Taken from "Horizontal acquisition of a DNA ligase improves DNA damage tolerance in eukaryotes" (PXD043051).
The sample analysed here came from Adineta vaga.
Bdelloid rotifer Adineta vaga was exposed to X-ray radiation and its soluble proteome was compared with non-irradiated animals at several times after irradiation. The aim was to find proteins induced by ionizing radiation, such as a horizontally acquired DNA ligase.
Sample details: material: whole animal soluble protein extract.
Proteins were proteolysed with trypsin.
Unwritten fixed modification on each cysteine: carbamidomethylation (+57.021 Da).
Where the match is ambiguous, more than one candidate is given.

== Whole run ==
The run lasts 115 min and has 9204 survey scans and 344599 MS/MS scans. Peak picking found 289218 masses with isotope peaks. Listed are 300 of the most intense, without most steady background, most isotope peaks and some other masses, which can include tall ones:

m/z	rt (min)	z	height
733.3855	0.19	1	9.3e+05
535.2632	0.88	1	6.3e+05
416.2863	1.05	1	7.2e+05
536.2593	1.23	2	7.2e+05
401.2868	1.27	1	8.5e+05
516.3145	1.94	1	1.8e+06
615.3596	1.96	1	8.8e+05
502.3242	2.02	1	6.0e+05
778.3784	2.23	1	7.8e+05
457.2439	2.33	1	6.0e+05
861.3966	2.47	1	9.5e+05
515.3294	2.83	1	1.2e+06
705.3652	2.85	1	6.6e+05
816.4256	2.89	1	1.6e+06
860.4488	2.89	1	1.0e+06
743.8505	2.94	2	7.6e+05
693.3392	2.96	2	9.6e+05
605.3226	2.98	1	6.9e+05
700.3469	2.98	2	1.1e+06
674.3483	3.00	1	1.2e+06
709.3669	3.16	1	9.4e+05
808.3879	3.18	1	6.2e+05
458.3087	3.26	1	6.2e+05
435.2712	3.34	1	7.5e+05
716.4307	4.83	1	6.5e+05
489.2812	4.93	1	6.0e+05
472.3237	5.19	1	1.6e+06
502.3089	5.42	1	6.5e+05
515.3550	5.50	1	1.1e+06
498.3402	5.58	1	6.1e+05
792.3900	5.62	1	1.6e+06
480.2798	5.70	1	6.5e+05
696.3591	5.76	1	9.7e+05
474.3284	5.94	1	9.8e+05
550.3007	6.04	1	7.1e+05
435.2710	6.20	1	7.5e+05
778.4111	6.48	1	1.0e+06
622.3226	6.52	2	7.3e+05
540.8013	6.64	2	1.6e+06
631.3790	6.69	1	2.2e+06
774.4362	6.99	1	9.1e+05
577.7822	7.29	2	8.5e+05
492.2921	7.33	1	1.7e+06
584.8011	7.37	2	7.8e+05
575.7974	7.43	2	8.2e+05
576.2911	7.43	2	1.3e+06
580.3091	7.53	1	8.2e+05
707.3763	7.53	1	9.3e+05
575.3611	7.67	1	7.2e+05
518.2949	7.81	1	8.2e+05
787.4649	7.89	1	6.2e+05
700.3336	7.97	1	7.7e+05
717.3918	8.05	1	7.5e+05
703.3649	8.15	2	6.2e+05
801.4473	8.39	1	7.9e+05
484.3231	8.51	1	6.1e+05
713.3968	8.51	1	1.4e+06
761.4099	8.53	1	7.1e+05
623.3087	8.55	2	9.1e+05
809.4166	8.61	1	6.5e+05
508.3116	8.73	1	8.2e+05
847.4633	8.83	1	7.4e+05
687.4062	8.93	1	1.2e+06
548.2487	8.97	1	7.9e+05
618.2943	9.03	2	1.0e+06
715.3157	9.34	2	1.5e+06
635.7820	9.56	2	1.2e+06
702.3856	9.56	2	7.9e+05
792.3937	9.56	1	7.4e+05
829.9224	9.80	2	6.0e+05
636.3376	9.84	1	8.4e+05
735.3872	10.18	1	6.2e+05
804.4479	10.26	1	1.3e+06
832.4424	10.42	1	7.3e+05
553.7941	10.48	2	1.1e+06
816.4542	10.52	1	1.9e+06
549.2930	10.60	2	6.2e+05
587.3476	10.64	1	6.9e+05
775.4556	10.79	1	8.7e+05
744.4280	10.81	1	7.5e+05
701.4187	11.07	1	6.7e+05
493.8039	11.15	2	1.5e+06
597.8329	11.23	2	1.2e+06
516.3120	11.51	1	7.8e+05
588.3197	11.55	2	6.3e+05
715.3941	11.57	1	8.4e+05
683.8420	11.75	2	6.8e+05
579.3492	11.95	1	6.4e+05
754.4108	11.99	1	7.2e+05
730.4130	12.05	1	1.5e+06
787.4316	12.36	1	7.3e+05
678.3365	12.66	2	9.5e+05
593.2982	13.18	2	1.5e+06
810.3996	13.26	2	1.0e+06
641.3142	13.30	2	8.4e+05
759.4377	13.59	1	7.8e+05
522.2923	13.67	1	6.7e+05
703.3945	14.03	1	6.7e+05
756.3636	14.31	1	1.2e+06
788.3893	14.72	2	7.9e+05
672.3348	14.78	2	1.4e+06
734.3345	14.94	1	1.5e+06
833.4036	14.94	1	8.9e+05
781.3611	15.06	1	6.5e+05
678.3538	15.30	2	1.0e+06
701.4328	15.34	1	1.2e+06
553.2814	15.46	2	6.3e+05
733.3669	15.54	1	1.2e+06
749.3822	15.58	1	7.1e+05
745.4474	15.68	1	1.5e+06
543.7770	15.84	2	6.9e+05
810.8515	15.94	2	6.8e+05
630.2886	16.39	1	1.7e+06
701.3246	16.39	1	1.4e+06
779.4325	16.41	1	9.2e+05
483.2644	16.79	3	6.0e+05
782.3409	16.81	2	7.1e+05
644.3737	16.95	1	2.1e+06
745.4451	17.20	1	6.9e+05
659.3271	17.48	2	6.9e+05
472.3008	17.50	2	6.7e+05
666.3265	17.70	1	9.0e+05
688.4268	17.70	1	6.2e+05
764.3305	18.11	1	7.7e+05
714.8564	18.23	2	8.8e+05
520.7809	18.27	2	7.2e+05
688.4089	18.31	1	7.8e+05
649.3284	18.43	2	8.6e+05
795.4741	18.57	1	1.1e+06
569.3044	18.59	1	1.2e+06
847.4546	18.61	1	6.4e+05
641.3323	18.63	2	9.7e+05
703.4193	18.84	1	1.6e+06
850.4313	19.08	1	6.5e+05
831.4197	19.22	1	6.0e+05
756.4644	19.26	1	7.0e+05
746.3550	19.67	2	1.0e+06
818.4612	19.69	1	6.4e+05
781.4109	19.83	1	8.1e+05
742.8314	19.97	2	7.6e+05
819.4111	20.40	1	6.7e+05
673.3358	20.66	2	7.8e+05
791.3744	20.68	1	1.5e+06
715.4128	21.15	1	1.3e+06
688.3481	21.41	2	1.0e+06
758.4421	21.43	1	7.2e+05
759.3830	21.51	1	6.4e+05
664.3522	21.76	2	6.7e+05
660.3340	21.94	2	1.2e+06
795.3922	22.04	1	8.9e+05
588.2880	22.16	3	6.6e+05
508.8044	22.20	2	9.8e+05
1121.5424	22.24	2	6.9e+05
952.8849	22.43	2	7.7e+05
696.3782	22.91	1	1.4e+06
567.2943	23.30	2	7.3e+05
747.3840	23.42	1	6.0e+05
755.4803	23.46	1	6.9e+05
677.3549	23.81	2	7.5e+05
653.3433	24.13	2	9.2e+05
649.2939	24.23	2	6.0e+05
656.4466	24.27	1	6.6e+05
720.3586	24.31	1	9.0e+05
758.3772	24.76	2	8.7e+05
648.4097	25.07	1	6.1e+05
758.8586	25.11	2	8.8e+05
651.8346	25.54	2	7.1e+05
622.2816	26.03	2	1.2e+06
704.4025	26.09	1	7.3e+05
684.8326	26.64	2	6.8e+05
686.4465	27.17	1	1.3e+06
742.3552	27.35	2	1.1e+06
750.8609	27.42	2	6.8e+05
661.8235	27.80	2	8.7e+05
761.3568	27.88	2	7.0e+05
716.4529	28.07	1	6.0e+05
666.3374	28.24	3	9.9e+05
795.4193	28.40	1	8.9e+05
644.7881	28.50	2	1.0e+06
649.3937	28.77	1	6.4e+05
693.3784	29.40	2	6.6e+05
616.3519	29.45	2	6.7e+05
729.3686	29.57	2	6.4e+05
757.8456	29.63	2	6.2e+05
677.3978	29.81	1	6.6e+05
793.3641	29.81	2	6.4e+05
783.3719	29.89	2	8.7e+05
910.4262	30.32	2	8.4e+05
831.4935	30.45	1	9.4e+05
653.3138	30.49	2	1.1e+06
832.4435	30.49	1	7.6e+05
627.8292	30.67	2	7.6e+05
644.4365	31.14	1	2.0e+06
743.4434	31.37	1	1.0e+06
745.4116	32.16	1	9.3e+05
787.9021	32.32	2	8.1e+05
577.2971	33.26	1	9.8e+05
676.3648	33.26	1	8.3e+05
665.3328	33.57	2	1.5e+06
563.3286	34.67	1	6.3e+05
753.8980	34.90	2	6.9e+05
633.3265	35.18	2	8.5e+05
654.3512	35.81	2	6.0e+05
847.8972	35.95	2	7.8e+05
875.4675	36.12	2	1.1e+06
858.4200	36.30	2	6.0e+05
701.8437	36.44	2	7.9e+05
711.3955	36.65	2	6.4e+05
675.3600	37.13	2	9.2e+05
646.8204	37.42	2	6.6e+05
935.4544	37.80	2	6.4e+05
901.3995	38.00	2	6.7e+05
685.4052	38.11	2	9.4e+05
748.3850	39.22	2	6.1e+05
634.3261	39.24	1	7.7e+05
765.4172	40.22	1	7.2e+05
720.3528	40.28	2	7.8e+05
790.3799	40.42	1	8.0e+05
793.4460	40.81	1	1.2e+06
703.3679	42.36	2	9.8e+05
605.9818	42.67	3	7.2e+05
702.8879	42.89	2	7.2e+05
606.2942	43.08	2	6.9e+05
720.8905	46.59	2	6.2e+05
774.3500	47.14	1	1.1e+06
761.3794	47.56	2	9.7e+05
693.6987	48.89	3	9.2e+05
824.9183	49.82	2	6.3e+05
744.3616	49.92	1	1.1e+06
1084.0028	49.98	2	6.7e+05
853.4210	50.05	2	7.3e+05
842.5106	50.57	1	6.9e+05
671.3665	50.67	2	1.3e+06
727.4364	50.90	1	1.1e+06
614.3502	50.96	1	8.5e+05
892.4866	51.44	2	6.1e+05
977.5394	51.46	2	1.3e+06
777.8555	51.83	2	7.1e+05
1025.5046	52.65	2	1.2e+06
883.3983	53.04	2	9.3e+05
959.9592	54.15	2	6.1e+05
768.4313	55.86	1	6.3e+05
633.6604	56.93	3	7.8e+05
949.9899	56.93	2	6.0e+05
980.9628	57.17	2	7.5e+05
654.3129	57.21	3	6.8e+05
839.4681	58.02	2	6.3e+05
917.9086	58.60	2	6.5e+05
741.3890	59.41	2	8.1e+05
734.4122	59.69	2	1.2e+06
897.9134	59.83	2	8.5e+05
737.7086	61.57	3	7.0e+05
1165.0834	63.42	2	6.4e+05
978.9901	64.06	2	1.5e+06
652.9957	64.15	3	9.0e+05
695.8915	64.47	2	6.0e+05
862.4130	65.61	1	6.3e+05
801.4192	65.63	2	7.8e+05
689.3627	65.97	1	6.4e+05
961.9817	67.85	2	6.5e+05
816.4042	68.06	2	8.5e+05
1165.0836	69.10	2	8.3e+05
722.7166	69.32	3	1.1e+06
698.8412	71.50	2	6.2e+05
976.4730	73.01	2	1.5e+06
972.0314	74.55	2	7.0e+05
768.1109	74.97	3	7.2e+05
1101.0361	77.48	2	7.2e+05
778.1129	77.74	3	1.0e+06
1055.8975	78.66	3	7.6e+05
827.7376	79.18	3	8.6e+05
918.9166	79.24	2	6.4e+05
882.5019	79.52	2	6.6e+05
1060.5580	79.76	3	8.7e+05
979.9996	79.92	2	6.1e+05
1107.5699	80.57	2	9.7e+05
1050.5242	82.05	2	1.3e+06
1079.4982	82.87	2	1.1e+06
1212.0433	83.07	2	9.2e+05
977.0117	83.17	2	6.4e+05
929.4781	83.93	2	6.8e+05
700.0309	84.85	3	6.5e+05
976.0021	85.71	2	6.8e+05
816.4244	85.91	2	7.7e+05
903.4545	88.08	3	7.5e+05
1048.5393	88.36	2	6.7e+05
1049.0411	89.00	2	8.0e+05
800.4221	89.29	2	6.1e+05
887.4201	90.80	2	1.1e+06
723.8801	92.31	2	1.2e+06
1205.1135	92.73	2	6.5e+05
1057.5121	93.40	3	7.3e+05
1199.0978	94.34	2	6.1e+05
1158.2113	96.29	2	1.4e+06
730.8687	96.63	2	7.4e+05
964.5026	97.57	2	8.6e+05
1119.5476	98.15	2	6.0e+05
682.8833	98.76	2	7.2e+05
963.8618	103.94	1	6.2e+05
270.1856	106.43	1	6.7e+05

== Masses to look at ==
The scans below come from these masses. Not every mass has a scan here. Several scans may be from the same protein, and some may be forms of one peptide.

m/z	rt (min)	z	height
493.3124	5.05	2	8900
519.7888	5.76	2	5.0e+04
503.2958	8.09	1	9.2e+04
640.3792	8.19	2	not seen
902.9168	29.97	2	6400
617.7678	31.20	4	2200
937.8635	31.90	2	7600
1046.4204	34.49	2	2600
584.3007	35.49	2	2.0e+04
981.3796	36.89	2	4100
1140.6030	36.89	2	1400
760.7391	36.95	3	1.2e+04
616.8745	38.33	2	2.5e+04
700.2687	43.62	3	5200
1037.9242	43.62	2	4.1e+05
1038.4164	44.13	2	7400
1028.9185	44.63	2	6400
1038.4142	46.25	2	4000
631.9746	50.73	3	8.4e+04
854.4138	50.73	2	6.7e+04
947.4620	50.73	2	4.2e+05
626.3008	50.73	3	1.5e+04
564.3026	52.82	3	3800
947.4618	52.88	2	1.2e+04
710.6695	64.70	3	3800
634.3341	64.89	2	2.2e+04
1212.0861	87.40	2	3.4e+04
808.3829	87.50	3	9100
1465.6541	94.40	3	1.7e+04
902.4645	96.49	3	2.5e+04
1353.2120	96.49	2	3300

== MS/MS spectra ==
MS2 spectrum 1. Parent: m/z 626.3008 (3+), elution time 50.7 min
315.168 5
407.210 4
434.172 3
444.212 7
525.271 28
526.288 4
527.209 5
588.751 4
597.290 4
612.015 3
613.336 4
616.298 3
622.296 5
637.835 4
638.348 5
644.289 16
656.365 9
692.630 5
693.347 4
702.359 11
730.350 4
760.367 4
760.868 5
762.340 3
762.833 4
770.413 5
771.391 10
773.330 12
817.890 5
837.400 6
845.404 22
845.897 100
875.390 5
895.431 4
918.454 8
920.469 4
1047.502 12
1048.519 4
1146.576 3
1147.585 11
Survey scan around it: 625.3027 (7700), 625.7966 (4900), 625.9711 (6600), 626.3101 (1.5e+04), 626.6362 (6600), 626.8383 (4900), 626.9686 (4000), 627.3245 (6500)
Match: SVGDDEKVEFDIVQ(-nh3)GEK (70%)
Marked peaks:
845.90 → y15(2+)
525.27 → y5-H2O
1047.50 → y9
702.36 → y12(2+)
771.39 → y7
656.37 → y6
918.45 → y8
444.21 → y4
638.35 → y6-H2O
315.17 → y3-H2O
597.29 → y16(3+)
637.84 → y11(2+)
895.43 → y16(2+)
693.35 → y12-H2O(2+)
1146.58 → y10

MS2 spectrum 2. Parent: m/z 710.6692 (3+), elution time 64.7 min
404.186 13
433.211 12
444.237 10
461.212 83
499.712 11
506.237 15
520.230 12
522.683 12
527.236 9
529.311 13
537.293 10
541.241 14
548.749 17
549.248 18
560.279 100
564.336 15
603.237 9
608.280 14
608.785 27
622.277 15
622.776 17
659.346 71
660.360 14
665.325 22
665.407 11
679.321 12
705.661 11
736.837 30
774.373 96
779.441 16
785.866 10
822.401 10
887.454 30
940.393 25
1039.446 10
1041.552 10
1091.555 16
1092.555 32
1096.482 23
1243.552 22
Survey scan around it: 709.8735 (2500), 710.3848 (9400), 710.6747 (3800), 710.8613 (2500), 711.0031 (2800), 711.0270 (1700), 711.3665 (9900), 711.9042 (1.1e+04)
Match: WNASHTQDVGFLDVVGNDR (99%)
Marked peaks:
560.28 → y5
774.37 → y7
461.21 → y4
659.35 → y6
887.45 → y8
940.39 → b8
1096.48 → b10
1243.55 → b11
549.25 → b10(2+)+i
622.78 → b11(2+)+i
548.75 → b10(2+)
1091.56 → y10
622.28 → b11(2+)
404.19 → y3
433.21 → int(GFLD)
520.23 → b9(2+)
444.24 → y8(2+)
785.87 → b14(2+)
1039.45 → b9

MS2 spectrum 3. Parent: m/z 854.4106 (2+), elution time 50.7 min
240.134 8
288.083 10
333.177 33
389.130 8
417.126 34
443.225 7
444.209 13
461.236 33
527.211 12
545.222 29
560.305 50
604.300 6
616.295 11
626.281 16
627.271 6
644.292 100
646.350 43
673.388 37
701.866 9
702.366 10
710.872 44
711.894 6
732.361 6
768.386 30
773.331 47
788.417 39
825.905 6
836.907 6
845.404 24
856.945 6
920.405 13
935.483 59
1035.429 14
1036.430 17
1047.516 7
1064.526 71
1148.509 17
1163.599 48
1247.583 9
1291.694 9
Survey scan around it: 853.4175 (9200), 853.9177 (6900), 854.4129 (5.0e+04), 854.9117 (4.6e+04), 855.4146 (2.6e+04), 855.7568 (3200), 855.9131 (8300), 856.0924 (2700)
Match: GDDEKVEFDIVQGEK (99%)
Marked peaks:
644.29 → b6
1064.53 → y9
935.48 → y8
560.31 → y5
1163.60 → y10
773.33 → b7
710.87 → y12(2+)
646.35 → y11(2+)
788.42 → y7
673.39 → y6
417.13 → b4
333.18 → y3
461.24 → y4
768.39 → y13(2+)
545.22 → b5
845.40 → p-H2O(2+)
1036.43 → b9+i
1148.51 → b10
626.28 → b6-H2O
1035.43 → b9
444.21 → y4-NH3
920.41 → b8
527.21 → b5-H2O
616.30 → a6
702.37 → y12-H2O(2+)+i
288.08 → b3
1247.58 → b11
701.87 → y12-H2O(2+)
1291.69 → y11
389.13 → a4
443.23 → y4-H2O
825.91 → y14(2+)

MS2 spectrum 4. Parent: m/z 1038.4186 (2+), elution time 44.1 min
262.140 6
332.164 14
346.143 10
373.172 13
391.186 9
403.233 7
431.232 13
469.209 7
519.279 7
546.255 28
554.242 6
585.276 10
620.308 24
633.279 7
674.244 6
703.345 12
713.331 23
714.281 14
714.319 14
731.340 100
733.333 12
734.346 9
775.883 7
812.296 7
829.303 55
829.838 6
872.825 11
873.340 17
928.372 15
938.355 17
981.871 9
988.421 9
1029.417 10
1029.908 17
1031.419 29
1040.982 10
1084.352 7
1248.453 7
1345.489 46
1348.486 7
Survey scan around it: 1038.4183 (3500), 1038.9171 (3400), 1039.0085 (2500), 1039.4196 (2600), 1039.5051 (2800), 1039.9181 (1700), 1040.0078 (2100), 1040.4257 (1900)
Match: ISMVDGQPCCVN(deam)CYEDK (99%)
Marked peaks:
731.34 → b7
829.30 → y6
1345.49 → y10
546.26 → b5
713.33 → b7-H2O
1029.91 → p-NH3(2+)
938.36 → y15(2+)
928.37 → y7
332.16 → b3
714.28 → y5
714.32 → b7-NH3
431.23 → b4
373.17 → y3-H2O
703.35 → a7
872.83 → y14(2+)
346.14 → int(MVD)
1029.42 → p-H2O(2+)
585.28 → b6-H2O
988.42 → b9
981.87 → y16(2+)
391.19 → y3
262.14 → y2
554.24 → y4

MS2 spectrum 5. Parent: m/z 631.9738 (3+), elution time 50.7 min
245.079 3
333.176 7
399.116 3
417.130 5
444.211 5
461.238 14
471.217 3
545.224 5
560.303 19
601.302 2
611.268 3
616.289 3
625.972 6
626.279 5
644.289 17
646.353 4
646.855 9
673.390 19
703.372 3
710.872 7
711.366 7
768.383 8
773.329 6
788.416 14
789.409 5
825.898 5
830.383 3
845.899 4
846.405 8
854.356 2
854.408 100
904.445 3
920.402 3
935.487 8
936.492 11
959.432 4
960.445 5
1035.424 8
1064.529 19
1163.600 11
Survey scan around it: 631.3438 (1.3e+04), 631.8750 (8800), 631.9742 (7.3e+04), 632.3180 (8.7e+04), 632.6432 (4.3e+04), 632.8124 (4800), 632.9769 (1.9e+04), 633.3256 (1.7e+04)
Relative to scan 3, this peptide measures about 186.09 Da heavier. The two peak together, so the shorter may have broken off the longer in the ion source. Recurring here: that scan's y7, y8, y9, y10, y11(2+), y12(2+), y13(2+) and y14(2+). Shifted by that mass: scan 3's b6 to 830.38 (b8 here), b7 to 959.43 (b9 here).
Match: SVGDDEKVEFDIVQGEK (99%)
Marked peaks:
854.41 → y15(2+)
560.30 → y5
673.39 → y6
1064.53 → y9
788.42 → y7
461.24 → y4
1163.60 → y10
768.38 → y13(2+)
935.49 → y8
333.18 → y3
710.87 → y12(2+)
625.97 → p-H2O(3+)
825.90 → y14(2+)
444.21 → y4-NH3
646.35 → y11(2+)
959.43 → b9
845.90 → y15-NH3(2+)
830.38 → b8
611.27 → b11(2+)
245.08 → int(DE)
471.22 → b9-H2O(2+)

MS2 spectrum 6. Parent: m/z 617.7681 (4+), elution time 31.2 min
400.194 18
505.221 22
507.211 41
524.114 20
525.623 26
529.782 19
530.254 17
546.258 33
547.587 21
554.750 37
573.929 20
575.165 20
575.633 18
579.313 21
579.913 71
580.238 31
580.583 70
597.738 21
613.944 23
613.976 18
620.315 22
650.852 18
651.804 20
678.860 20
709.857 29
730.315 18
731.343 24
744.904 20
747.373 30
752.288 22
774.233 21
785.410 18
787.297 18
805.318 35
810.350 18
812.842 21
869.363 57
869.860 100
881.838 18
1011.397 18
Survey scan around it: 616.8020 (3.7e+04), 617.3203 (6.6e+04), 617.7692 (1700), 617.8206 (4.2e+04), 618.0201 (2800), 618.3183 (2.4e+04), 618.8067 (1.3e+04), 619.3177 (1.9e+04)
Match: none found

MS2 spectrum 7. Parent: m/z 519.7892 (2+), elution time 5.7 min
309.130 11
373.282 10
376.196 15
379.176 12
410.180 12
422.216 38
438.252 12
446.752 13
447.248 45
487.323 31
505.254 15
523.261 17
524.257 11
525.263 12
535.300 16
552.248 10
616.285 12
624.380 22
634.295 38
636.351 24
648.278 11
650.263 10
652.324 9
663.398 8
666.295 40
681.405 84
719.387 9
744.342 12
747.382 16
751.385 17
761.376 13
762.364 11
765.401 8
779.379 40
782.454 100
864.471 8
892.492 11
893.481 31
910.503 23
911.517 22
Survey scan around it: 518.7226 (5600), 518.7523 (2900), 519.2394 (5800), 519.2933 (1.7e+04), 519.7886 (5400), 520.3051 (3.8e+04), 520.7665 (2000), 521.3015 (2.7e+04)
Match: GAQTGHNLLK (99%)
Marked peaks:
782.45 → y7
681.41 → y6
447.25 → y8-NH3(2+)
666.30 → b7
779.38 → b8
422.22 → int(GHNL)
893.48 → y8-NH3
487.32 → y4
910.50 → y8
624.38 → y5
751.39 → a8
761.38 → b8-H2O
446.75 → y8-H2O(2+)
410.18 → int(TGHN)
762.36 → b8-NH3
524.26 → a6
648.28 → b7-H2O
892.49 → y8-H2O
309.13 → int(GHN)
373.28 → y3
552.25 → b6

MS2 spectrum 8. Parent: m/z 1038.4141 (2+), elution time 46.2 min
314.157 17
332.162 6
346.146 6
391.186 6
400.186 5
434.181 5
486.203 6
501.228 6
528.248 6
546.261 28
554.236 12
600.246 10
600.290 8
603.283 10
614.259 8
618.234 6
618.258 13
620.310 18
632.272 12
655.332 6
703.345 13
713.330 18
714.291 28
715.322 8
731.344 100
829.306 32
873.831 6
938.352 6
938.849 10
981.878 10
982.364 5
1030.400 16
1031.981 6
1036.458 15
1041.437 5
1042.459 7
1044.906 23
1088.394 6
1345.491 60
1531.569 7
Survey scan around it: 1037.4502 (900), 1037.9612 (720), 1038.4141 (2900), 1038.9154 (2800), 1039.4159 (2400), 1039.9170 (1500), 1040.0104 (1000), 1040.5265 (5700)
The same precursor as scan 4, but 2 min later. Shared peaks include that scan's b5, b7, y3, y4, y6, y10, y15(2+) and y16(2+).
Match: ISMVDGQPCCVN(deam)CYEDK (99%)
Marked peaks:
731.34 → b7
1345.49 → y10
829.31 → y6
546.26 → b5
713.33 → b7-H2O
314.16 → b3-H2O
703.35 → a7
554.24 → y4
981.88 → y16(2+)
603.28 → b6
938.85 → y15(2+)+i
391.19 → y3
528.25 → b5-H2O
938.35 → y15(2+)
346.15 → int(MVD)
1088.39 → y8
332.16 → b3
400.19 → int(VDGQ)

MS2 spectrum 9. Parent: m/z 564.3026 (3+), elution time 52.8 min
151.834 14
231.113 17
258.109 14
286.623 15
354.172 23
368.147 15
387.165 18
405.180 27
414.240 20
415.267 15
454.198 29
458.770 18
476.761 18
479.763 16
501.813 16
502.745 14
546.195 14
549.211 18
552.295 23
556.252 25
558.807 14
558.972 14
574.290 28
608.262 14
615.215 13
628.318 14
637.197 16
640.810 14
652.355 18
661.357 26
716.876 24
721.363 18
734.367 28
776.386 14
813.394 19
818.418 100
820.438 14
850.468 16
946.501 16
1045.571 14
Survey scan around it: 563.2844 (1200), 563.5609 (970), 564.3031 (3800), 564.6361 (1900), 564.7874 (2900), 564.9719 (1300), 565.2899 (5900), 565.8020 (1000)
Match: no confident match

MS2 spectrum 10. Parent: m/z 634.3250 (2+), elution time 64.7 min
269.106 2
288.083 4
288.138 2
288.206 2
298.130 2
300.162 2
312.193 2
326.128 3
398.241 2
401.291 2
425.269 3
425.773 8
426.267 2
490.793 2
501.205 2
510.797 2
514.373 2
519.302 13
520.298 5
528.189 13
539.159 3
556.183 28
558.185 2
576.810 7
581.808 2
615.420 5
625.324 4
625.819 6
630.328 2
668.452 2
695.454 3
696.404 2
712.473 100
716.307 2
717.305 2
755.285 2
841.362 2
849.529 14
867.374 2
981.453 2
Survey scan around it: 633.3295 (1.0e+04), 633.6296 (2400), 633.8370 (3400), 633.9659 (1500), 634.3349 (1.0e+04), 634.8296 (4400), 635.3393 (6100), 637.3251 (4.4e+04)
Match: M(ox)TCFTPLLIR (50%); or M(ox)TCFPTLLIR (10%)
Marked peaks (first sequence):
712.47 → y6
556.18 → b4
625.82 → p-NH3(2+)
625.32 → p-H2O(2+)
695.45 → y6-NH3
514.37 → y4
288.21 → y2
312.19 → int(TPL)
401.29 → y3
867.37 → b7

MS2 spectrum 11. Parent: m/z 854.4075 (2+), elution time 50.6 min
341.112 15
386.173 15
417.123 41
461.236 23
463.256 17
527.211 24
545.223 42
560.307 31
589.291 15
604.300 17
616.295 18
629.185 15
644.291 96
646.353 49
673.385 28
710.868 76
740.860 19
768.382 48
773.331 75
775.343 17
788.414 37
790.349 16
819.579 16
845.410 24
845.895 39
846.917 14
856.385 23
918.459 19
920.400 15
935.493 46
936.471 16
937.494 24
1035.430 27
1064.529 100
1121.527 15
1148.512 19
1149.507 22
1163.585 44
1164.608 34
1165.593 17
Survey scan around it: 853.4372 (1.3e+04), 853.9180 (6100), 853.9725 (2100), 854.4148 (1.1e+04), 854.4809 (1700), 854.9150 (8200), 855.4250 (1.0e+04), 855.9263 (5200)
Same precursor as scan 3 and at about the same time. Shared peaks include scan 3's y6, y7, y8, y9, y10, y11(2+), y12(2+) and y13(2+).
Match: GDDEKVEFDIVQGEK (99%)
Marked peaks:
1064.53 → y9
644.29 → b6
710.87 → y12(2+)
773.33 → b7
646.35 → y11(2+)
768.38 → y13(2+)
935.49 → y8
1163.59 → y10
545.22 → b5
417.12 → b4
845.90 → p-NH3(2+)
788.41 → y7
560.31 → y5
673.39 → y6
1035.43 → b9
845.41 → p-H2O(2+)
527.21 → b5-H2O
461.24 → y4
1149.51 → b10+i
1148.51 → b10
918.46 → y8-NH3
616.30 → a6
920.40 → b8

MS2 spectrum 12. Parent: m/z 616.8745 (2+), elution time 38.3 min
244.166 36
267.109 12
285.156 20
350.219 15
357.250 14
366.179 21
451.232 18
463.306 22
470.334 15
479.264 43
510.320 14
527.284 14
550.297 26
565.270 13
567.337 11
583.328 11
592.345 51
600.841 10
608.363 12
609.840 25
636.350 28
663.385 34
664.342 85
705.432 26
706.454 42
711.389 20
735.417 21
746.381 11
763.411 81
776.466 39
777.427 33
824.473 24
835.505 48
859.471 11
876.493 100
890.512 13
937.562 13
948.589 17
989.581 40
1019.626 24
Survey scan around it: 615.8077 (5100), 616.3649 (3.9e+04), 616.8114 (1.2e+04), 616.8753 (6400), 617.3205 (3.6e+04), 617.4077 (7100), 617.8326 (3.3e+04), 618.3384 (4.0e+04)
Match: VNAIEHVIIPK (99%)
Marked peaks:
876.49 → b8
664.34 → b6
763.41 → b7
835.51 → y7
479.26 → int(IEHV)
989.58 → b9
244.17 → y2
636.35 → a6
1019.63 → y9
463.31 → int(HVII)
735.42 → a7
366.18 → int(EHV)
285.16 → b3
451.23 → int(AIEH)
948.59 → y8
350.22 → int(HVI)
470.33 → y4
510.32 → y9(2+)
527.28 → b5
357.25 → y3
267.11 → int(EH)
608.36 → p-NH3(2+)
859.47 → b8-NH3
567.34 → y10(2+)
746.38 → b7-NH3

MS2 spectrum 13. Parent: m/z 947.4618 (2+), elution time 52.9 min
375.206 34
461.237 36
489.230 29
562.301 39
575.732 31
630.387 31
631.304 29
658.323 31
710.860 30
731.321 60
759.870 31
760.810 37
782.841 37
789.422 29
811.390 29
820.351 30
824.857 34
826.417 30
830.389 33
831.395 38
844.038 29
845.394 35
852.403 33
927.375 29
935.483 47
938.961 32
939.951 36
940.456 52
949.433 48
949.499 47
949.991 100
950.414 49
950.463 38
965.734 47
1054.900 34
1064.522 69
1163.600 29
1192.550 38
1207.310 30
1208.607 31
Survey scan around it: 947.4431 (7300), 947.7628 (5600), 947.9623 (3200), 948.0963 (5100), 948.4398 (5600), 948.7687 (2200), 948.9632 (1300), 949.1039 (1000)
Same neutral mass as scan 5, in a different charge state, but 2 min later. Shared peaks include scan 5's b8, y4, y8, y9, y10 and y12(2+).
Match: SVGDDEKVEFDIVQGEK (90%)
Marked peaks:
1064.52 → y9
731.32 → b7
935.48 → y8
461.24 → y4
845.39 → y15-H2O(2+)
830.39 → b8
938.96 → p-NH3(2+)
759.87 → y13-NH3(2+)
710.86 → y12(2+)
1163.60 → y10

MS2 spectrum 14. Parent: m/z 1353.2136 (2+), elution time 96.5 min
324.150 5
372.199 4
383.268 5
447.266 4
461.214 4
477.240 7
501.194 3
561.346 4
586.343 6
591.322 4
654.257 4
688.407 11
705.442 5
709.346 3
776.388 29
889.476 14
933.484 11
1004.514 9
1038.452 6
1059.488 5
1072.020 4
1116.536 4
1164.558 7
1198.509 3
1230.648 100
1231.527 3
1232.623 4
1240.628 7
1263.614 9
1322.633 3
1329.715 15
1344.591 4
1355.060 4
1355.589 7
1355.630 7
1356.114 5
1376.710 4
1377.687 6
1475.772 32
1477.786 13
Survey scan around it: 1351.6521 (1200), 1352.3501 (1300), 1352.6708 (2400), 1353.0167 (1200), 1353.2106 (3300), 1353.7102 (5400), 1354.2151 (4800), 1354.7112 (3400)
Match: LLLGYQGGMACVIVPPFIGEISSQR (90%)
Marked peaks:
1230.65 → y11
1475.77 → b14
776.39 → y7
1329.72 → y12
889.48 → y8
933.48 → b9
688.41 → b6
1263.61 → b12
1004.51 → b10
477.24 → y4
1164.56 → b11
1376.71 → b13
372.20 → y3-H2O

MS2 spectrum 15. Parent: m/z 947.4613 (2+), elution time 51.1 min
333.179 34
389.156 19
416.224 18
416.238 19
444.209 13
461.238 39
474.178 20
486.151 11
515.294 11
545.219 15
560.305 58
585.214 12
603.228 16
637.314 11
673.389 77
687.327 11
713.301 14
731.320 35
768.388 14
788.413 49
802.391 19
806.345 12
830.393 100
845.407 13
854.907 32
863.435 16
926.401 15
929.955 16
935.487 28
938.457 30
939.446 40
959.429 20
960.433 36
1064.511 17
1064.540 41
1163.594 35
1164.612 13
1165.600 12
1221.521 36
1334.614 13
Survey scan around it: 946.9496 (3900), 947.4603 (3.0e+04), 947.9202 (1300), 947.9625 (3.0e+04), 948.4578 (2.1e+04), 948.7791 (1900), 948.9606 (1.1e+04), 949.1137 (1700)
The same precursor as scan 13, but 2 min earlier. Shared peaks include that scan's b7, b8, y4, y8, y9 and y10.
Match: SVGDDEKVEFDIVQGEK (99%)
Marked peaks:
830.39 → b8
673.39 → y6
560.31 → y5
788.41 → y7
1064.54 → y9
461.24 → y4
1221.52 → b11
1163.59 → y10
731.32 → b7
333.18 → y3
938.46 → p-H2O(2+)
935.49 → y8
474.18 → b5
959.43 → b9
802.39 → a8
603.23 → b6
768.39 → y13(2+)
713.30 → b7-H2O
444.21 → y4-NH3
845.41 → y15-H2O(2+)
1334.61 → b12
585.21 → b6-H2O

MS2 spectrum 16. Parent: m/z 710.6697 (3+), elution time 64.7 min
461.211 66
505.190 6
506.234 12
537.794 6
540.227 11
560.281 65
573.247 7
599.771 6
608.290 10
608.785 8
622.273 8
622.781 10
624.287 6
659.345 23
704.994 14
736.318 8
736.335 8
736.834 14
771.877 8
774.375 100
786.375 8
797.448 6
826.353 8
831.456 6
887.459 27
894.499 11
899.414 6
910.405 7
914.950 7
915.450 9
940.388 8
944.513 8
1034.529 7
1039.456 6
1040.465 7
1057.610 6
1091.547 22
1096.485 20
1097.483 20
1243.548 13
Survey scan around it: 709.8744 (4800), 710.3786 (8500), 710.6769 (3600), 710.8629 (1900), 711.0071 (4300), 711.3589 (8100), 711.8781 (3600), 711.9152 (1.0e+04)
Same precursor as scan 2 and at about the same time. Recurring here: scan 2's b11, b11(2+), y4, y5, y6, y7, y8 and y10.
Match: WNASHTQDVGFLDVVGNDR (99%)
Marked peaks:
774.38 → y7
461.21 → y4
560.28 → y5
887.46 → y8
659.35 → y6
1091.55 → y10
1097.48 → b10+i
1096.49 → b10
704.99 → p-NH3(3+)
736.83 → b13(2+)+i
1243.55 → b11
540.23 → b10-NH3(2+)
915.45 → y17(2+)
940.39 → b8
736.34 → b13(2+)
622.27 → b11(2+)
1040.47 → b9+i
1034.53 → y9
1039.46 → b9

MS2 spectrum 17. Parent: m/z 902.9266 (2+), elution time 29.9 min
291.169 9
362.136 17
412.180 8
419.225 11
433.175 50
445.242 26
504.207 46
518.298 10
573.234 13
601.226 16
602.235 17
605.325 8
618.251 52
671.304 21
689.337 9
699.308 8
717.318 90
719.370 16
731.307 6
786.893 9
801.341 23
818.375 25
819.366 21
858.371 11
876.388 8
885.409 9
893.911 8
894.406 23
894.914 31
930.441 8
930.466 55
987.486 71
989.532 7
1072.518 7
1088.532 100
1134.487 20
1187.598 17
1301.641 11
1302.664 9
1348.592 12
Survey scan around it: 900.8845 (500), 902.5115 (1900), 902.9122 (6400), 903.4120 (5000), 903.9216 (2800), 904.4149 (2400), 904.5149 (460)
Match: (fo)-GFEAANVTGPNGGSVQGSK (90%)
Marked peaks:
1088.53 → y12
717.32 → b7
987.49 → y11
930.47 → y10
618.25 → b6
433.18 → b4
504.21 → b5
894.91 → p-NH3(2+)+i
818.38 → b8
894.41 → p-NH3(2+)
801.34 → b8-NH3
362.14 → b3
1187.60 → y13
719.37 → y8
601.23 → b6-NH3
858.37 → b9-NH3
1301.64 → y14
419.23 → y4
518.30 → y5
786.89 → y17(2+)
291.17 → y3
605.33 → y6
893.91 → p-H2O(2+)
699.31 → b7-H2O

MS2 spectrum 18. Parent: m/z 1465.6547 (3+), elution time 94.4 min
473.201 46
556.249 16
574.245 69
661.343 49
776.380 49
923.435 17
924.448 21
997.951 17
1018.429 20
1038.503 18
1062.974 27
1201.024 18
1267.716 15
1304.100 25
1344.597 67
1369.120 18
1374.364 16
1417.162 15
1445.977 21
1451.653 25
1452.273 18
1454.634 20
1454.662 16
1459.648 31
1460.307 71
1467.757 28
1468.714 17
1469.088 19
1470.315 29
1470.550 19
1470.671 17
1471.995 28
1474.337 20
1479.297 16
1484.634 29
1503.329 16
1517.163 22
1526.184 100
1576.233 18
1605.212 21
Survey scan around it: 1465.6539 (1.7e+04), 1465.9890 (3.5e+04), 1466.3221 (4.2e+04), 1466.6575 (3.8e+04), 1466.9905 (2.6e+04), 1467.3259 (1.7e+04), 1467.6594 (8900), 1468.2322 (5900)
Match: none found

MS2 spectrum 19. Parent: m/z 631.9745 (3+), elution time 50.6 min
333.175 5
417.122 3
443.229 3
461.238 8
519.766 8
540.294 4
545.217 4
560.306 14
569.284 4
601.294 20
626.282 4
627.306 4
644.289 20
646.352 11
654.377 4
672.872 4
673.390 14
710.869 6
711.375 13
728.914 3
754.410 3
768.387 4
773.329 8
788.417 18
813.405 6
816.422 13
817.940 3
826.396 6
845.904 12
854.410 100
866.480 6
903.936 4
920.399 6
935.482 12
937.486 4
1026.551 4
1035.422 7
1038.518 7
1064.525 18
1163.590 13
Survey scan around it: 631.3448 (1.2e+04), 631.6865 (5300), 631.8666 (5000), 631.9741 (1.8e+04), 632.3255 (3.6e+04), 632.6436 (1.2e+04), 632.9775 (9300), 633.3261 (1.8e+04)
Same precursor as scan 5 and at about the same time. Recurring here: scan 5's y7, y8, y9, y10, y11(2+), y12(2+), y13(2+) and y15(2+).
Match: SVGDDEKVEFDIVQGEK (99%)
Marked peaks:
854.41 → y15(2+)
1064.53 → y9
788.42 → y7
560.31 → y5
673.39 → y6
1163.59 → y10
935.48 → y8
845.90 → y15-NH3(2+)
646.35 → y11(2+)
461.24 → y4
710.87 → y12(2+)
333.18 → y3
903.94 → y16(2+)
768.39 → y13(2+)
443.23 → y4-H2O

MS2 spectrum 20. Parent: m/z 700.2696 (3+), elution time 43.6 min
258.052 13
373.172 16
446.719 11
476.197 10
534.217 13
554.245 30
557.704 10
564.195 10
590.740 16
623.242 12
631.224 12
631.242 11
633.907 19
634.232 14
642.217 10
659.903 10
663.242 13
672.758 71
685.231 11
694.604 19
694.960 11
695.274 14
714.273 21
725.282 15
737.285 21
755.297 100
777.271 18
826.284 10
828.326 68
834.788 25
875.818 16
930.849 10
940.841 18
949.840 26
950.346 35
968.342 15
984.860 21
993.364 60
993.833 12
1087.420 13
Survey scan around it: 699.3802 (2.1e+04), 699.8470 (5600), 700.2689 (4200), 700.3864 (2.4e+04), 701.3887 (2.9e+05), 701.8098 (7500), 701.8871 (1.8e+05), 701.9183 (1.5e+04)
Compared with scan 4, the neutral mass is about 22.96 Da heavier. The peaks in common include scan 4's y4 and y5. Moved by the same mass, divided by the ion's charge: that scan's y15(2+) to 949.84, y16(2+) to 993.36.
Match: ISMVDGQPCCVNCYEDK with an aluminium ion in place of three protons (+23.958 Da); the site is not settled (90%)
Marked peaks:
755.30 → b7
672.76 → y10(2+)
828.33 → y6
993.36 → y16(2+)
950.35 → y15(2+)+i
554.25 → y4
949.84 → y15(2+)
834.79 → y13(2+)
714.27 → y5
984.86 → y16-NH3(2+)
737.29 → b7-H2O
694.60 → p-NH3(3+)
940.84 → y15-H2O(2+)
875.82 → y14-NH3(2+)
373.17 → y3-H2O
1087.42 → y8
826.28 → y13-NH3(2+)

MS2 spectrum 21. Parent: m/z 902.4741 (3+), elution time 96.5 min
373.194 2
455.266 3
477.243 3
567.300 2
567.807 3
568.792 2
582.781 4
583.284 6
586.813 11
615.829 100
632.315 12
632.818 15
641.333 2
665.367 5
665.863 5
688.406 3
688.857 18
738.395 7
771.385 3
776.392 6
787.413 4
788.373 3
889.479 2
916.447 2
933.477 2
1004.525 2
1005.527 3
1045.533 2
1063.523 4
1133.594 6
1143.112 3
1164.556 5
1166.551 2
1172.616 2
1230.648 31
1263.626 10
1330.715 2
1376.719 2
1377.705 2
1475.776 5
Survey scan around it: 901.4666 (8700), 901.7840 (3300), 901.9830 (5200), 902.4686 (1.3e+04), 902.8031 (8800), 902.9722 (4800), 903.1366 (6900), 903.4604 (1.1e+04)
Same neutral mass as scan 14, at another charge and at about the same time. Shared peaks include that scan's b11, b12, b13, b14, y4, y7, y8 and y11.
Match: LLLGYQGGMACVIVPPFIGEISSQR (90%)
Marked peaks:
615.83 → y11(2+)
1230.65 → y11
1263.63 → b12
776.39 → y7
1133.59 → y10
1475.78 → b14
665.86 → y12(2+)+i
665.37 → y12(2+)
1164.56 → b11
688.41 → b6
477.24 → y4
455.27 → int(PPFI)
1005.53 → b10+i
889.48 → y8
1004.53 → b10
1376.72 → b13
373.19 → int(CVI)
641.33 → int(PPFIGE)
933.48 → b9
567.30 → y10(2+)

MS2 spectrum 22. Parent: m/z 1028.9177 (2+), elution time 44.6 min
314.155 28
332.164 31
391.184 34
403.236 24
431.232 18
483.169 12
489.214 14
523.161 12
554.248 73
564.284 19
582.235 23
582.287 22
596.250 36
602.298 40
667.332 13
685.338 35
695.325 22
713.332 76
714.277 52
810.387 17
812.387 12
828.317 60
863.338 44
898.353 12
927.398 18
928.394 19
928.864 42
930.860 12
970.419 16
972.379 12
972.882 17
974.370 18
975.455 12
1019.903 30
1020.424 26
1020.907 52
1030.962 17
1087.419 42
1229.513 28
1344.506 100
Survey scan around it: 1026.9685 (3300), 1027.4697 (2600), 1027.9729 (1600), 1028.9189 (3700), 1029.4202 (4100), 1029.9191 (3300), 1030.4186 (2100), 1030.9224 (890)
Compared with scan 8, the neutral mass is about 18.99 Da lighter. The peaks in common include scan 8's b3, y3 and y4. Moved by the same mass, divided by the ion's charge: that scan's y15(2+) to 928.86, y16(2+) to 972.38.
Match: ISMVD(-h2o)GQPCCVNCYEDK (85%)
Marked peaks:
1344.51 → y10
713.33 → b7
554.25 → y4
828.32 → y6
714.28 → y5
863.34 → y14(2+)
928.86 → y15(2+)
1087.42 → y8
685.34 → a7
391.18 → y3
332.16 → b3
1019.90 → p-H2O(2+)
314.16 → b3-H2O
1229.51 → b11
403.24 → a4
695.33 → b7-H2O
928.39 → y7+i
431.23 → b4
927.40 → y7
972.88 → y16(2+)+i
810.39 → b8
970.42 → b9
972.38 → y16(2+)

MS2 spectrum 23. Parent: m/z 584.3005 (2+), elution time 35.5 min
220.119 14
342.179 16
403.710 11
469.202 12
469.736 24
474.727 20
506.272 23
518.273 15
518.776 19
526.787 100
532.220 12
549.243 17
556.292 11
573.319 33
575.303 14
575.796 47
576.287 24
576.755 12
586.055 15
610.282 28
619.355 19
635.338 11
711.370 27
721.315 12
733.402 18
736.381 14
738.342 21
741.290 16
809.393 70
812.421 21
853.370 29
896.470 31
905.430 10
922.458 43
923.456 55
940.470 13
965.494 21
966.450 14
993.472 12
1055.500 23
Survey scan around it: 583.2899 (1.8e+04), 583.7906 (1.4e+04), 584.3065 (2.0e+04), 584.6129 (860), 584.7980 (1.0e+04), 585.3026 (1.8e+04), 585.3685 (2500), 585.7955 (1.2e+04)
Match: DRYNIFPSR (99%)
Marked peaks:
526.79 → y8(2+)
809.39 → b6
575.80 → p-NH3(2+)
896.47 → y7
506.27 → y4
518.78 → y8-NH3(2+)+i
619.36 → y5
733.40 → y6
549.24 → b4
342.18 → y3-NH3
518.27 → y8-NH3(2+)
575.30 → p-H2O(2+)
993.47 → b8
532.22 → b4-NH3

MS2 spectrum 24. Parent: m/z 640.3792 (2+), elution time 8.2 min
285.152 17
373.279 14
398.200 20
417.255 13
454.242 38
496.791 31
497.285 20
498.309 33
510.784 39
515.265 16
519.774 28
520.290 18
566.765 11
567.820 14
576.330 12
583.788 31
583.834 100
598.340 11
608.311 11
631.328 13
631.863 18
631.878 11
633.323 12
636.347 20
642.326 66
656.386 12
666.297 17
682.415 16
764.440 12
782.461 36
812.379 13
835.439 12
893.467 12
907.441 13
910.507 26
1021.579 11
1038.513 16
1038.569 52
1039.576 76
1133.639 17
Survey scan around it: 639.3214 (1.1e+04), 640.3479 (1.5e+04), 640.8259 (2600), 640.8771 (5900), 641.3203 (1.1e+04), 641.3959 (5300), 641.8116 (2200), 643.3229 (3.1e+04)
Relative to scan 7, the neutral mass is about 241.18 Da heavier. Recurring here: scan 7's y3, y7 and y8.
Match: LKGAQTGHNLLK (99%)
Marked peaks:
583.83 → y11(2+)
1038.57 → y10
510.78 → b10(2+)
454.24 → b9(2+)
782.46 → y7
498.31 → b5
910.51 → y8
631.86 → p-NH3(2+)
1133.64 → b11
373.28 → y3
893.47 → y8-NH3
764.44 → y7-H2O

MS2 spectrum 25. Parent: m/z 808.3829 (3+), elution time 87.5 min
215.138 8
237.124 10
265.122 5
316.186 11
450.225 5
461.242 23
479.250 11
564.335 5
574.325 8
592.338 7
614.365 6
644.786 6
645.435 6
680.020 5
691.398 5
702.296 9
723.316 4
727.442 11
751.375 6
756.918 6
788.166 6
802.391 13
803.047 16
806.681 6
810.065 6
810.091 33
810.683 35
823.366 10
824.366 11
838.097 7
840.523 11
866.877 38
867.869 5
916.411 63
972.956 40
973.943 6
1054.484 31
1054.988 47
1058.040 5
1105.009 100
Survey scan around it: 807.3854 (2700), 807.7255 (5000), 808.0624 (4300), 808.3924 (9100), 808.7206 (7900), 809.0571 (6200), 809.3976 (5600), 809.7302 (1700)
Match: TITYIVSELDEMEREEFYR (99%)
Marked peaks:
1105.01 → y17(2+)
916.41 → y14(2+)
1054.99 → y16(2+)+i
972.96 → y15(2+)
866.88 → y13(2+)
1054.48 → y16(2+)
461.24 → b4-H2O
802.39 → p-H2O(3+)
316.19 → b3
479.25 → b4
823.37 → y12(2+)
702.30 → y10(2+)
215.14 → b2
574.33 → b5-H2O
592.34 → b5
644.79 → y9(2+)
450.23 → y6(2+)
691.40 → b6
564.34 → a5

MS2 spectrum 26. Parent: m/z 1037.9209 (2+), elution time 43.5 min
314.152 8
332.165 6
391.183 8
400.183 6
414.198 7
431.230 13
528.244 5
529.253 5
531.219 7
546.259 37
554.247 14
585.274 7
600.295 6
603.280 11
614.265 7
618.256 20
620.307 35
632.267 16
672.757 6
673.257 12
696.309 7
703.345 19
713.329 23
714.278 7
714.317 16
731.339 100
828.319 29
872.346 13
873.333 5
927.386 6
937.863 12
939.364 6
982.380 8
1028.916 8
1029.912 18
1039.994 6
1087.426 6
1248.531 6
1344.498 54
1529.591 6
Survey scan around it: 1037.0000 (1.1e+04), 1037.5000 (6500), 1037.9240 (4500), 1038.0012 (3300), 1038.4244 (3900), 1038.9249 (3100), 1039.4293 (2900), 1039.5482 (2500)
Relative to scan 8, the neutral mass is about 0.99 Da lighter. The peaks in common include that scan's b3, b5, b6, b7, y3 and y4. Shifted by that mass, divided by the ion's charge: that scan's y6 to 828.32, y8 to 1087.43, y10 to 1344.50, y15(2+) to 937.86.
Match: ISMVDGQPCCVNCYEDK (99%)
Marked peaks:
731.34 → b7
1344.50 → y10
546.26 → b5
828.32 → y6
713.33 → b7-H2O
703.35 → a7
714.32 → b7-NH3
554.25 → y4
872.35 → y14(2+)
431.23 → b4
937.86 → y15(2+)
603.28 → b6
314.15 → b3-H2O
1028.92 → p-H2O(2+)
391.18 → y3
714.28 → y5
585.27 → b6-H2O
1087.43 → y8
927.39 → y7
400.18 → int(VDGQ)
332.17 → b3
1529.59 → y12
672.76 → y10(2+)
528.24 → b5-H2O

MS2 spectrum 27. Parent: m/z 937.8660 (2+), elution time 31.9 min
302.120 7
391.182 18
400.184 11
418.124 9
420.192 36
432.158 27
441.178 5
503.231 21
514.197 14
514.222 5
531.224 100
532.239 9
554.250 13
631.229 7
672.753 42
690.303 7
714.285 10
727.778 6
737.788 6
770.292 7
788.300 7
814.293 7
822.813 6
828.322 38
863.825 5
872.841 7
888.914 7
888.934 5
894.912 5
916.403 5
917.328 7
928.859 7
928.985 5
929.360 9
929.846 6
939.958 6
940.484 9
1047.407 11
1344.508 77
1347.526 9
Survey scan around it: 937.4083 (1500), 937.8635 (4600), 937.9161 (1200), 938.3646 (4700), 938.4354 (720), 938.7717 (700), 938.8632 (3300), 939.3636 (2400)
Compared with scan 26, the neutral mass is about 200.11 Da lighter. Recurring here: scan 26's y3, y4, y5, y6, y10 and y10(2+). Shifted by that mass: that scan's b7 to 531.22 (b5 here).
Match: MVDGQPCCVNCYEDK (99%)
Marked peaks:
531.22 → b5
1344.51 → y10
672.75 → y10(2+)
828.32 → y6
503.23 → a5
391.18 → y3
514.20 → b5-NH3
554.25 → y4
1047.41 → b9
400.18 → int(VDGQ)
714.29 → y5
929.36 → p-NH3(2+)
418.12 → int(PCC)
631.23 → int(PCCVN)
814.29 → y13-NH3(2+)
788.30 → b7
770.29 → b7-H2O
928.86 → p-H2O(2+)
822.81 → y13(2+)
727.78 → y11-H2O(2+)
863.83 → y14-NH3(2+)

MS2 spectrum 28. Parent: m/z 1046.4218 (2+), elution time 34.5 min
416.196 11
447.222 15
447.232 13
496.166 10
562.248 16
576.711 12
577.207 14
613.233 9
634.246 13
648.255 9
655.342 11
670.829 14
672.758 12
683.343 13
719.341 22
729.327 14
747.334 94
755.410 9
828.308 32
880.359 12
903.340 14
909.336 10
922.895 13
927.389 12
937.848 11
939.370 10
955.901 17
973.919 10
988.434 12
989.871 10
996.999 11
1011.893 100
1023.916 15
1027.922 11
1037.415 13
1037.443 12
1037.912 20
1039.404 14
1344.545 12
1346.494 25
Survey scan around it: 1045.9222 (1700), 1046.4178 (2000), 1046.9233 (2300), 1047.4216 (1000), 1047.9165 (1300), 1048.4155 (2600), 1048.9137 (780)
Match: ISM(ox)VDGQPCCVNCYEDK at M+1 (70%)
Marked peaks:
747.33 → b7
828.31 → y6
1037.91 → p-NH3(2+)+i
562.25 → b5
447.22 → b4
729.33 → b7-H2O
1037.42 → p-NH3(2+)
672.76 → y10(2+)
927.39 → y7

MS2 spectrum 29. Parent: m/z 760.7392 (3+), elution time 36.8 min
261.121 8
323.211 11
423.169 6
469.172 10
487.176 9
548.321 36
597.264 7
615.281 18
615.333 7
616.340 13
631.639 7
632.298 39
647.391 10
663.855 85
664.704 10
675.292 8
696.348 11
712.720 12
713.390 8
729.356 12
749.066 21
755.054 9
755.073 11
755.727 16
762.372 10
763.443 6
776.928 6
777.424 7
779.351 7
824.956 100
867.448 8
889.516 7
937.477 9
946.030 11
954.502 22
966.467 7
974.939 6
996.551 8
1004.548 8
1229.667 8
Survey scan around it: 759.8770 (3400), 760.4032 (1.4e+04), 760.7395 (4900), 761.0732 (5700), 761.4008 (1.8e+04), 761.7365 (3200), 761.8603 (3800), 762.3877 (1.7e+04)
Match: GSGSTNKPPKPPQDEIVPIYR (99%)
Marked peaks:
824.96 → y14(2+)
663.86 → y11(2+)
632.30 → b7
548.32 → y4
954.50 → b10
615.28 → b7-NH3
729.36 → b8
712.72 → y19(3+)
696.35 → b14(2+)
323.21 → int(KPP)
946.03 → y16(2+)
647.39 → y5
487.18 → b6-NH3
755.05 → p-NH3(3+)
937.48 → b10-NH3
996.55 → y17(2+)
1004.55 → y8
1229.67 → y10
615.33 → y10(2+)
889.52 → y7

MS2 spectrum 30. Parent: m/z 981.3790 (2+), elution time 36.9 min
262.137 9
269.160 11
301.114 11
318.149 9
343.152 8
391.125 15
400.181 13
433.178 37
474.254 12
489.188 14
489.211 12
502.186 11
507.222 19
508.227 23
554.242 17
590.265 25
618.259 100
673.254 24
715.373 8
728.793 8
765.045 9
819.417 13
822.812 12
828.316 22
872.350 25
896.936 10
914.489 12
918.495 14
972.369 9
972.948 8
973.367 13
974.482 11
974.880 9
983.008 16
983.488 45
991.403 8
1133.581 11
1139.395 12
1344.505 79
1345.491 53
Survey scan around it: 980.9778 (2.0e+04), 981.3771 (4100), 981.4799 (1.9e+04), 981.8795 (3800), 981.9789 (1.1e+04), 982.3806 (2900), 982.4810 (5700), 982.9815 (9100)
Compared with scan 27, the neutral mass is about 87.03 Da heavier. Shared peaks include that scan's y4, y6, y10 and y13(2+). Moved by the same mass: that scan's b5 to 618.26 (b6 here).
Match: SMVDGQPCCVNCYEDK (90%)
Marked peaks:
618.26 → b6
1344.51 → y10
433.18 → b4
590.27 → a6
872.35 → y14(2+)
828.32 → y6
554.24 → y4
400.18 → int(VDGQ)
822.81 → y13(2+)
301.11 → int(DGQ)
318.15 → b3
262.14 → y2
972.37 → p-H2O(2+)

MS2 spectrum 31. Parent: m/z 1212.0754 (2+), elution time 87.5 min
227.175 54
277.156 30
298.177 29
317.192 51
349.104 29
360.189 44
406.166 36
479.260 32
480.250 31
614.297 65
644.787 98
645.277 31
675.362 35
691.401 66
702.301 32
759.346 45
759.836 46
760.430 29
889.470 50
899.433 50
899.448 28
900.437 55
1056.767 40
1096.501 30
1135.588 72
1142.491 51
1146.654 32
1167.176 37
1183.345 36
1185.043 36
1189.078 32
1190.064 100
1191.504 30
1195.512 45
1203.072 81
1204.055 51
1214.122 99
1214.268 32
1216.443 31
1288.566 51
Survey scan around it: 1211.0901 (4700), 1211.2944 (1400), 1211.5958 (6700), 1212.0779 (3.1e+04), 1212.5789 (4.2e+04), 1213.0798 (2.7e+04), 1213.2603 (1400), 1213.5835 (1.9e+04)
Same neutral mass as scan 25, in a different charge state and at about the same time. Recurring here: scan 25's b6, y9(2+) and y10(2+).
Match: TITYIVSELDEMEREEFYR (90%)
Marked peaks:
644.79 → y9(2+)
1203.07 → p-H2O(2+)
1135.59 → b10
691.40 → b6
614.30 → y4
900.44 → y6+i
1142.49 → y8-NH3
1288.57 → y9
889.47 → b8-H2O
899.43 → y6
702.30 → y10(2+)
1096.50 → y17-NH3(2+)
298.18 → b3-H2O
760.43 → b7-H2O

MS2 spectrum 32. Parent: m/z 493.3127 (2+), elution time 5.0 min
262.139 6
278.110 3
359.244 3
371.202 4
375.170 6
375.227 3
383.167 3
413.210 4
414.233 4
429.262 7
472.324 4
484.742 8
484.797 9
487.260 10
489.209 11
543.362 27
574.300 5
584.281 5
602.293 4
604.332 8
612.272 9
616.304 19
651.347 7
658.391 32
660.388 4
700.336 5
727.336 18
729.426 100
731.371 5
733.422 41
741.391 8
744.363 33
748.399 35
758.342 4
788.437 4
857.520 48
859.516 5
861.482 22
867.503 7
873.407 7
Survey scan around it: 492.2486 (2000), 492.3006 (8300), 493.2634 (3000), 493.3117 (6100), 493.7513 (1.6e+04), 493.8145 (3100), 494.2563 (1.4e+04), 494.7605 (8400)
Match: KKADALAIR (95%)
Marked peaks:
729.43 → y7
857.52 → y8
658.39 → y6
543.36 → y5
484.80 → p-NH3(2+)
429.26 → y8(2+)
472.32 → y4
359.24 → y3

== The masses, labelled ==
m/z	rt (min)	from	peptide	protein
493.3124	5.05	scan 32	KKADALAIR	V-type proton ATPase subunit D (A0A813MD93)
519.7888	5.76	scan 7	GAQTGHNLLK	V-type proton ATPase subunit D (A0A813MD93)
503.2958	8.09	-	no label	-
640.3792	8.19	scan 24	LKGAQTGHNLLK	V-type proton ATPase subunit D (A0A813MD93)
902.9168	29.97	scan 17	(fo)-GFEAANVTGPNGGSVQGSK	CSD domain-containing protein (A0A813WA55)
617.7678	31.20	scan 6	no label	-
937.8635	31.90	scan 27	MVDGQPCCVNCYEDK	LIM zinc-binding domain-containing protein (A0A819ASZ1)
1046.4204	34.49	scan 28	ISM(ox)VDGQPCCVNCYEDK at M+1 (uncertain)	LIM zinc-binding domain-containing protein (A0A819ASZ1), if the peptide is right
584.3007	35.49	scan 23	DRYNIFPSR	V-type proton ATPase subunit D (A0A813MD93)
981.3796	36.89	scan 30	SMVDGQPCCVNCYEDK	LIM zinc-binding domain-containing protein (A0A819ASZ1)
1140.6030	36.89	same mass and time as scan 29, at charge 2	GSGSTNKPPKPPQDEIVPIYR	Golgi resident protein GCP60 (A0A815LCY7)
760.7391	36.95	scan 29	GSGSTNKPPKPPQDEIVPIYR	Golgi resident protein GCP60 (A0A815LCY7)
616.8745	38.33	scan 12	VNAIEHVIIPK	V-type proton ATPase subunit D (A0A813MD93)
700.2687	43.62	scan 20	ISMVDGQPCCVNCYEDK + an aluminium ion in place of three protons (+23.958 Da) (site open)	LIM zinc-binding domain-containing protein (A0A819ASZ1)
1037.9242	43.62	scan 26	ISMVDGQPCCVNCYEDK	LIM zinc-binding domain-containing protein (A0A819ASZ1)
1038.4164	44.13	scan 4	ISMVDGQPCCVN(deam)CYEDK	LIM zinc-binding domain-containing protein (A0A819ASZ1)
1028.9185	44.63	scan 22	ISMVD(-h2o)GQPCCVNCYEDK	LIM zinc-binding domain-containing protein (A0A819ASZ1)
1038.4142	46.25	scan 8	ISMVDGQPCCVN(deam)CYEDK	LIM zinc-binding domain-containing protein (A0A819ASZ1)
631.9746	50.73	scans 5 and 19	SVGDDEKVEFDIVQGEK	CSD domain-containing protein (A0A813WA55)
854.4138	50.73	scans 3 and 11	GDDEKVEFDIVQGEK	CSD domain-containing protein (A0A813WA55)
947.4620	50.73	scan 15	SVGDDEKVEFDIVQGEK	CSD domain-containing protein (A0A813WA55)
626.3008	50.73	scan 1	SVGDDEKVEFDIVQ(-nh3)GEK (uncertain)	CSD domain-containing protein (A0A813WA55), if the peptide is right
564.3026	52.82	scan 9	no label	-
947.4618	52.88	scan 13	SVGDDEKVEFDIVQGEK	CSD domain-containing protein (A0A813WA55)
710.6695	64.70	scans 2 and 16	WNASHTQDVGFLDVVGNDR	Golgi resident protein GCP60 (A0A815LCY7)
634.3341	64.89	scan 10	M(ox)TCFTPLLIR (uncertain)	Golgi resident protein GCP60 (A0A815LCY7), if the peptide is right
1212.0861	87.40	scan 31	TITYIVSELDEMEREEFYR	V-type proton ATPase subunit D (A0A813MD93)
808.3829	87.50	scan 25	TITYIVSELDEMEREEFYR	V-type proton ATPase subunit D (A0A813MD93)
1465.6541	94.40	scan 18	no label	-
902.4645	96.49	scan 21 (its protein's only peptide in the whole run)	LLLGYQGGMACVIVPPFIGEISSQR	Major facilitator superfamily (MFS) profile domain-containing protein (A0A814LA42) (rests on one peptide)
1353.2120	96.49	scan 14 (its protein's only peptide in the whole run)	LLLGYQGGMACVIVPPFIGEISSQR	Major facilitator superfamily (MFS) profile domain-containing protein (A0A814LA42) (rests on one peptide)

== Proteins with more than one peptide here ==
- Scans 2, 16 and 29: 2 peptides of Golgi resident protein GCP60 (XAT740_LOCUS34527, A0A815LCY7, Adineta ricciae). These scans cover residues 138-156 and 641-661 of its 1000 residues. Scan 10 may belong here too.
- Scans 3, 5, 11, 13, 15, 17 and 19: 3 peptides of CSD domain-containing protein (EDS130_LOCUS7285, A0A813WA55, Adineta ricciae). These scans cover residues 122-157 of its 322 residues. Scan 1 may belong here too.
- Scans 4, 8, 20, 22, 26, 27 and 30: 3 peptides of LIM zinc-binding domain-containing protein (IZO911_LOCUS17499, A0A819ASZ1, Adineta steineri). These scans cover residues 126-142 of its 200 residues. Scan 28 may belong here too.
- Scans 7, 12, 23, 24, 25, 31 and 32: 6 peptides of V-type proton ATPase subunit D (IZO911_LOCUS1477, A0A813MD93, Adineta steineri). These scans cover residues 5-13, 23-43, 218-228 and 232-250 of its 301 residues.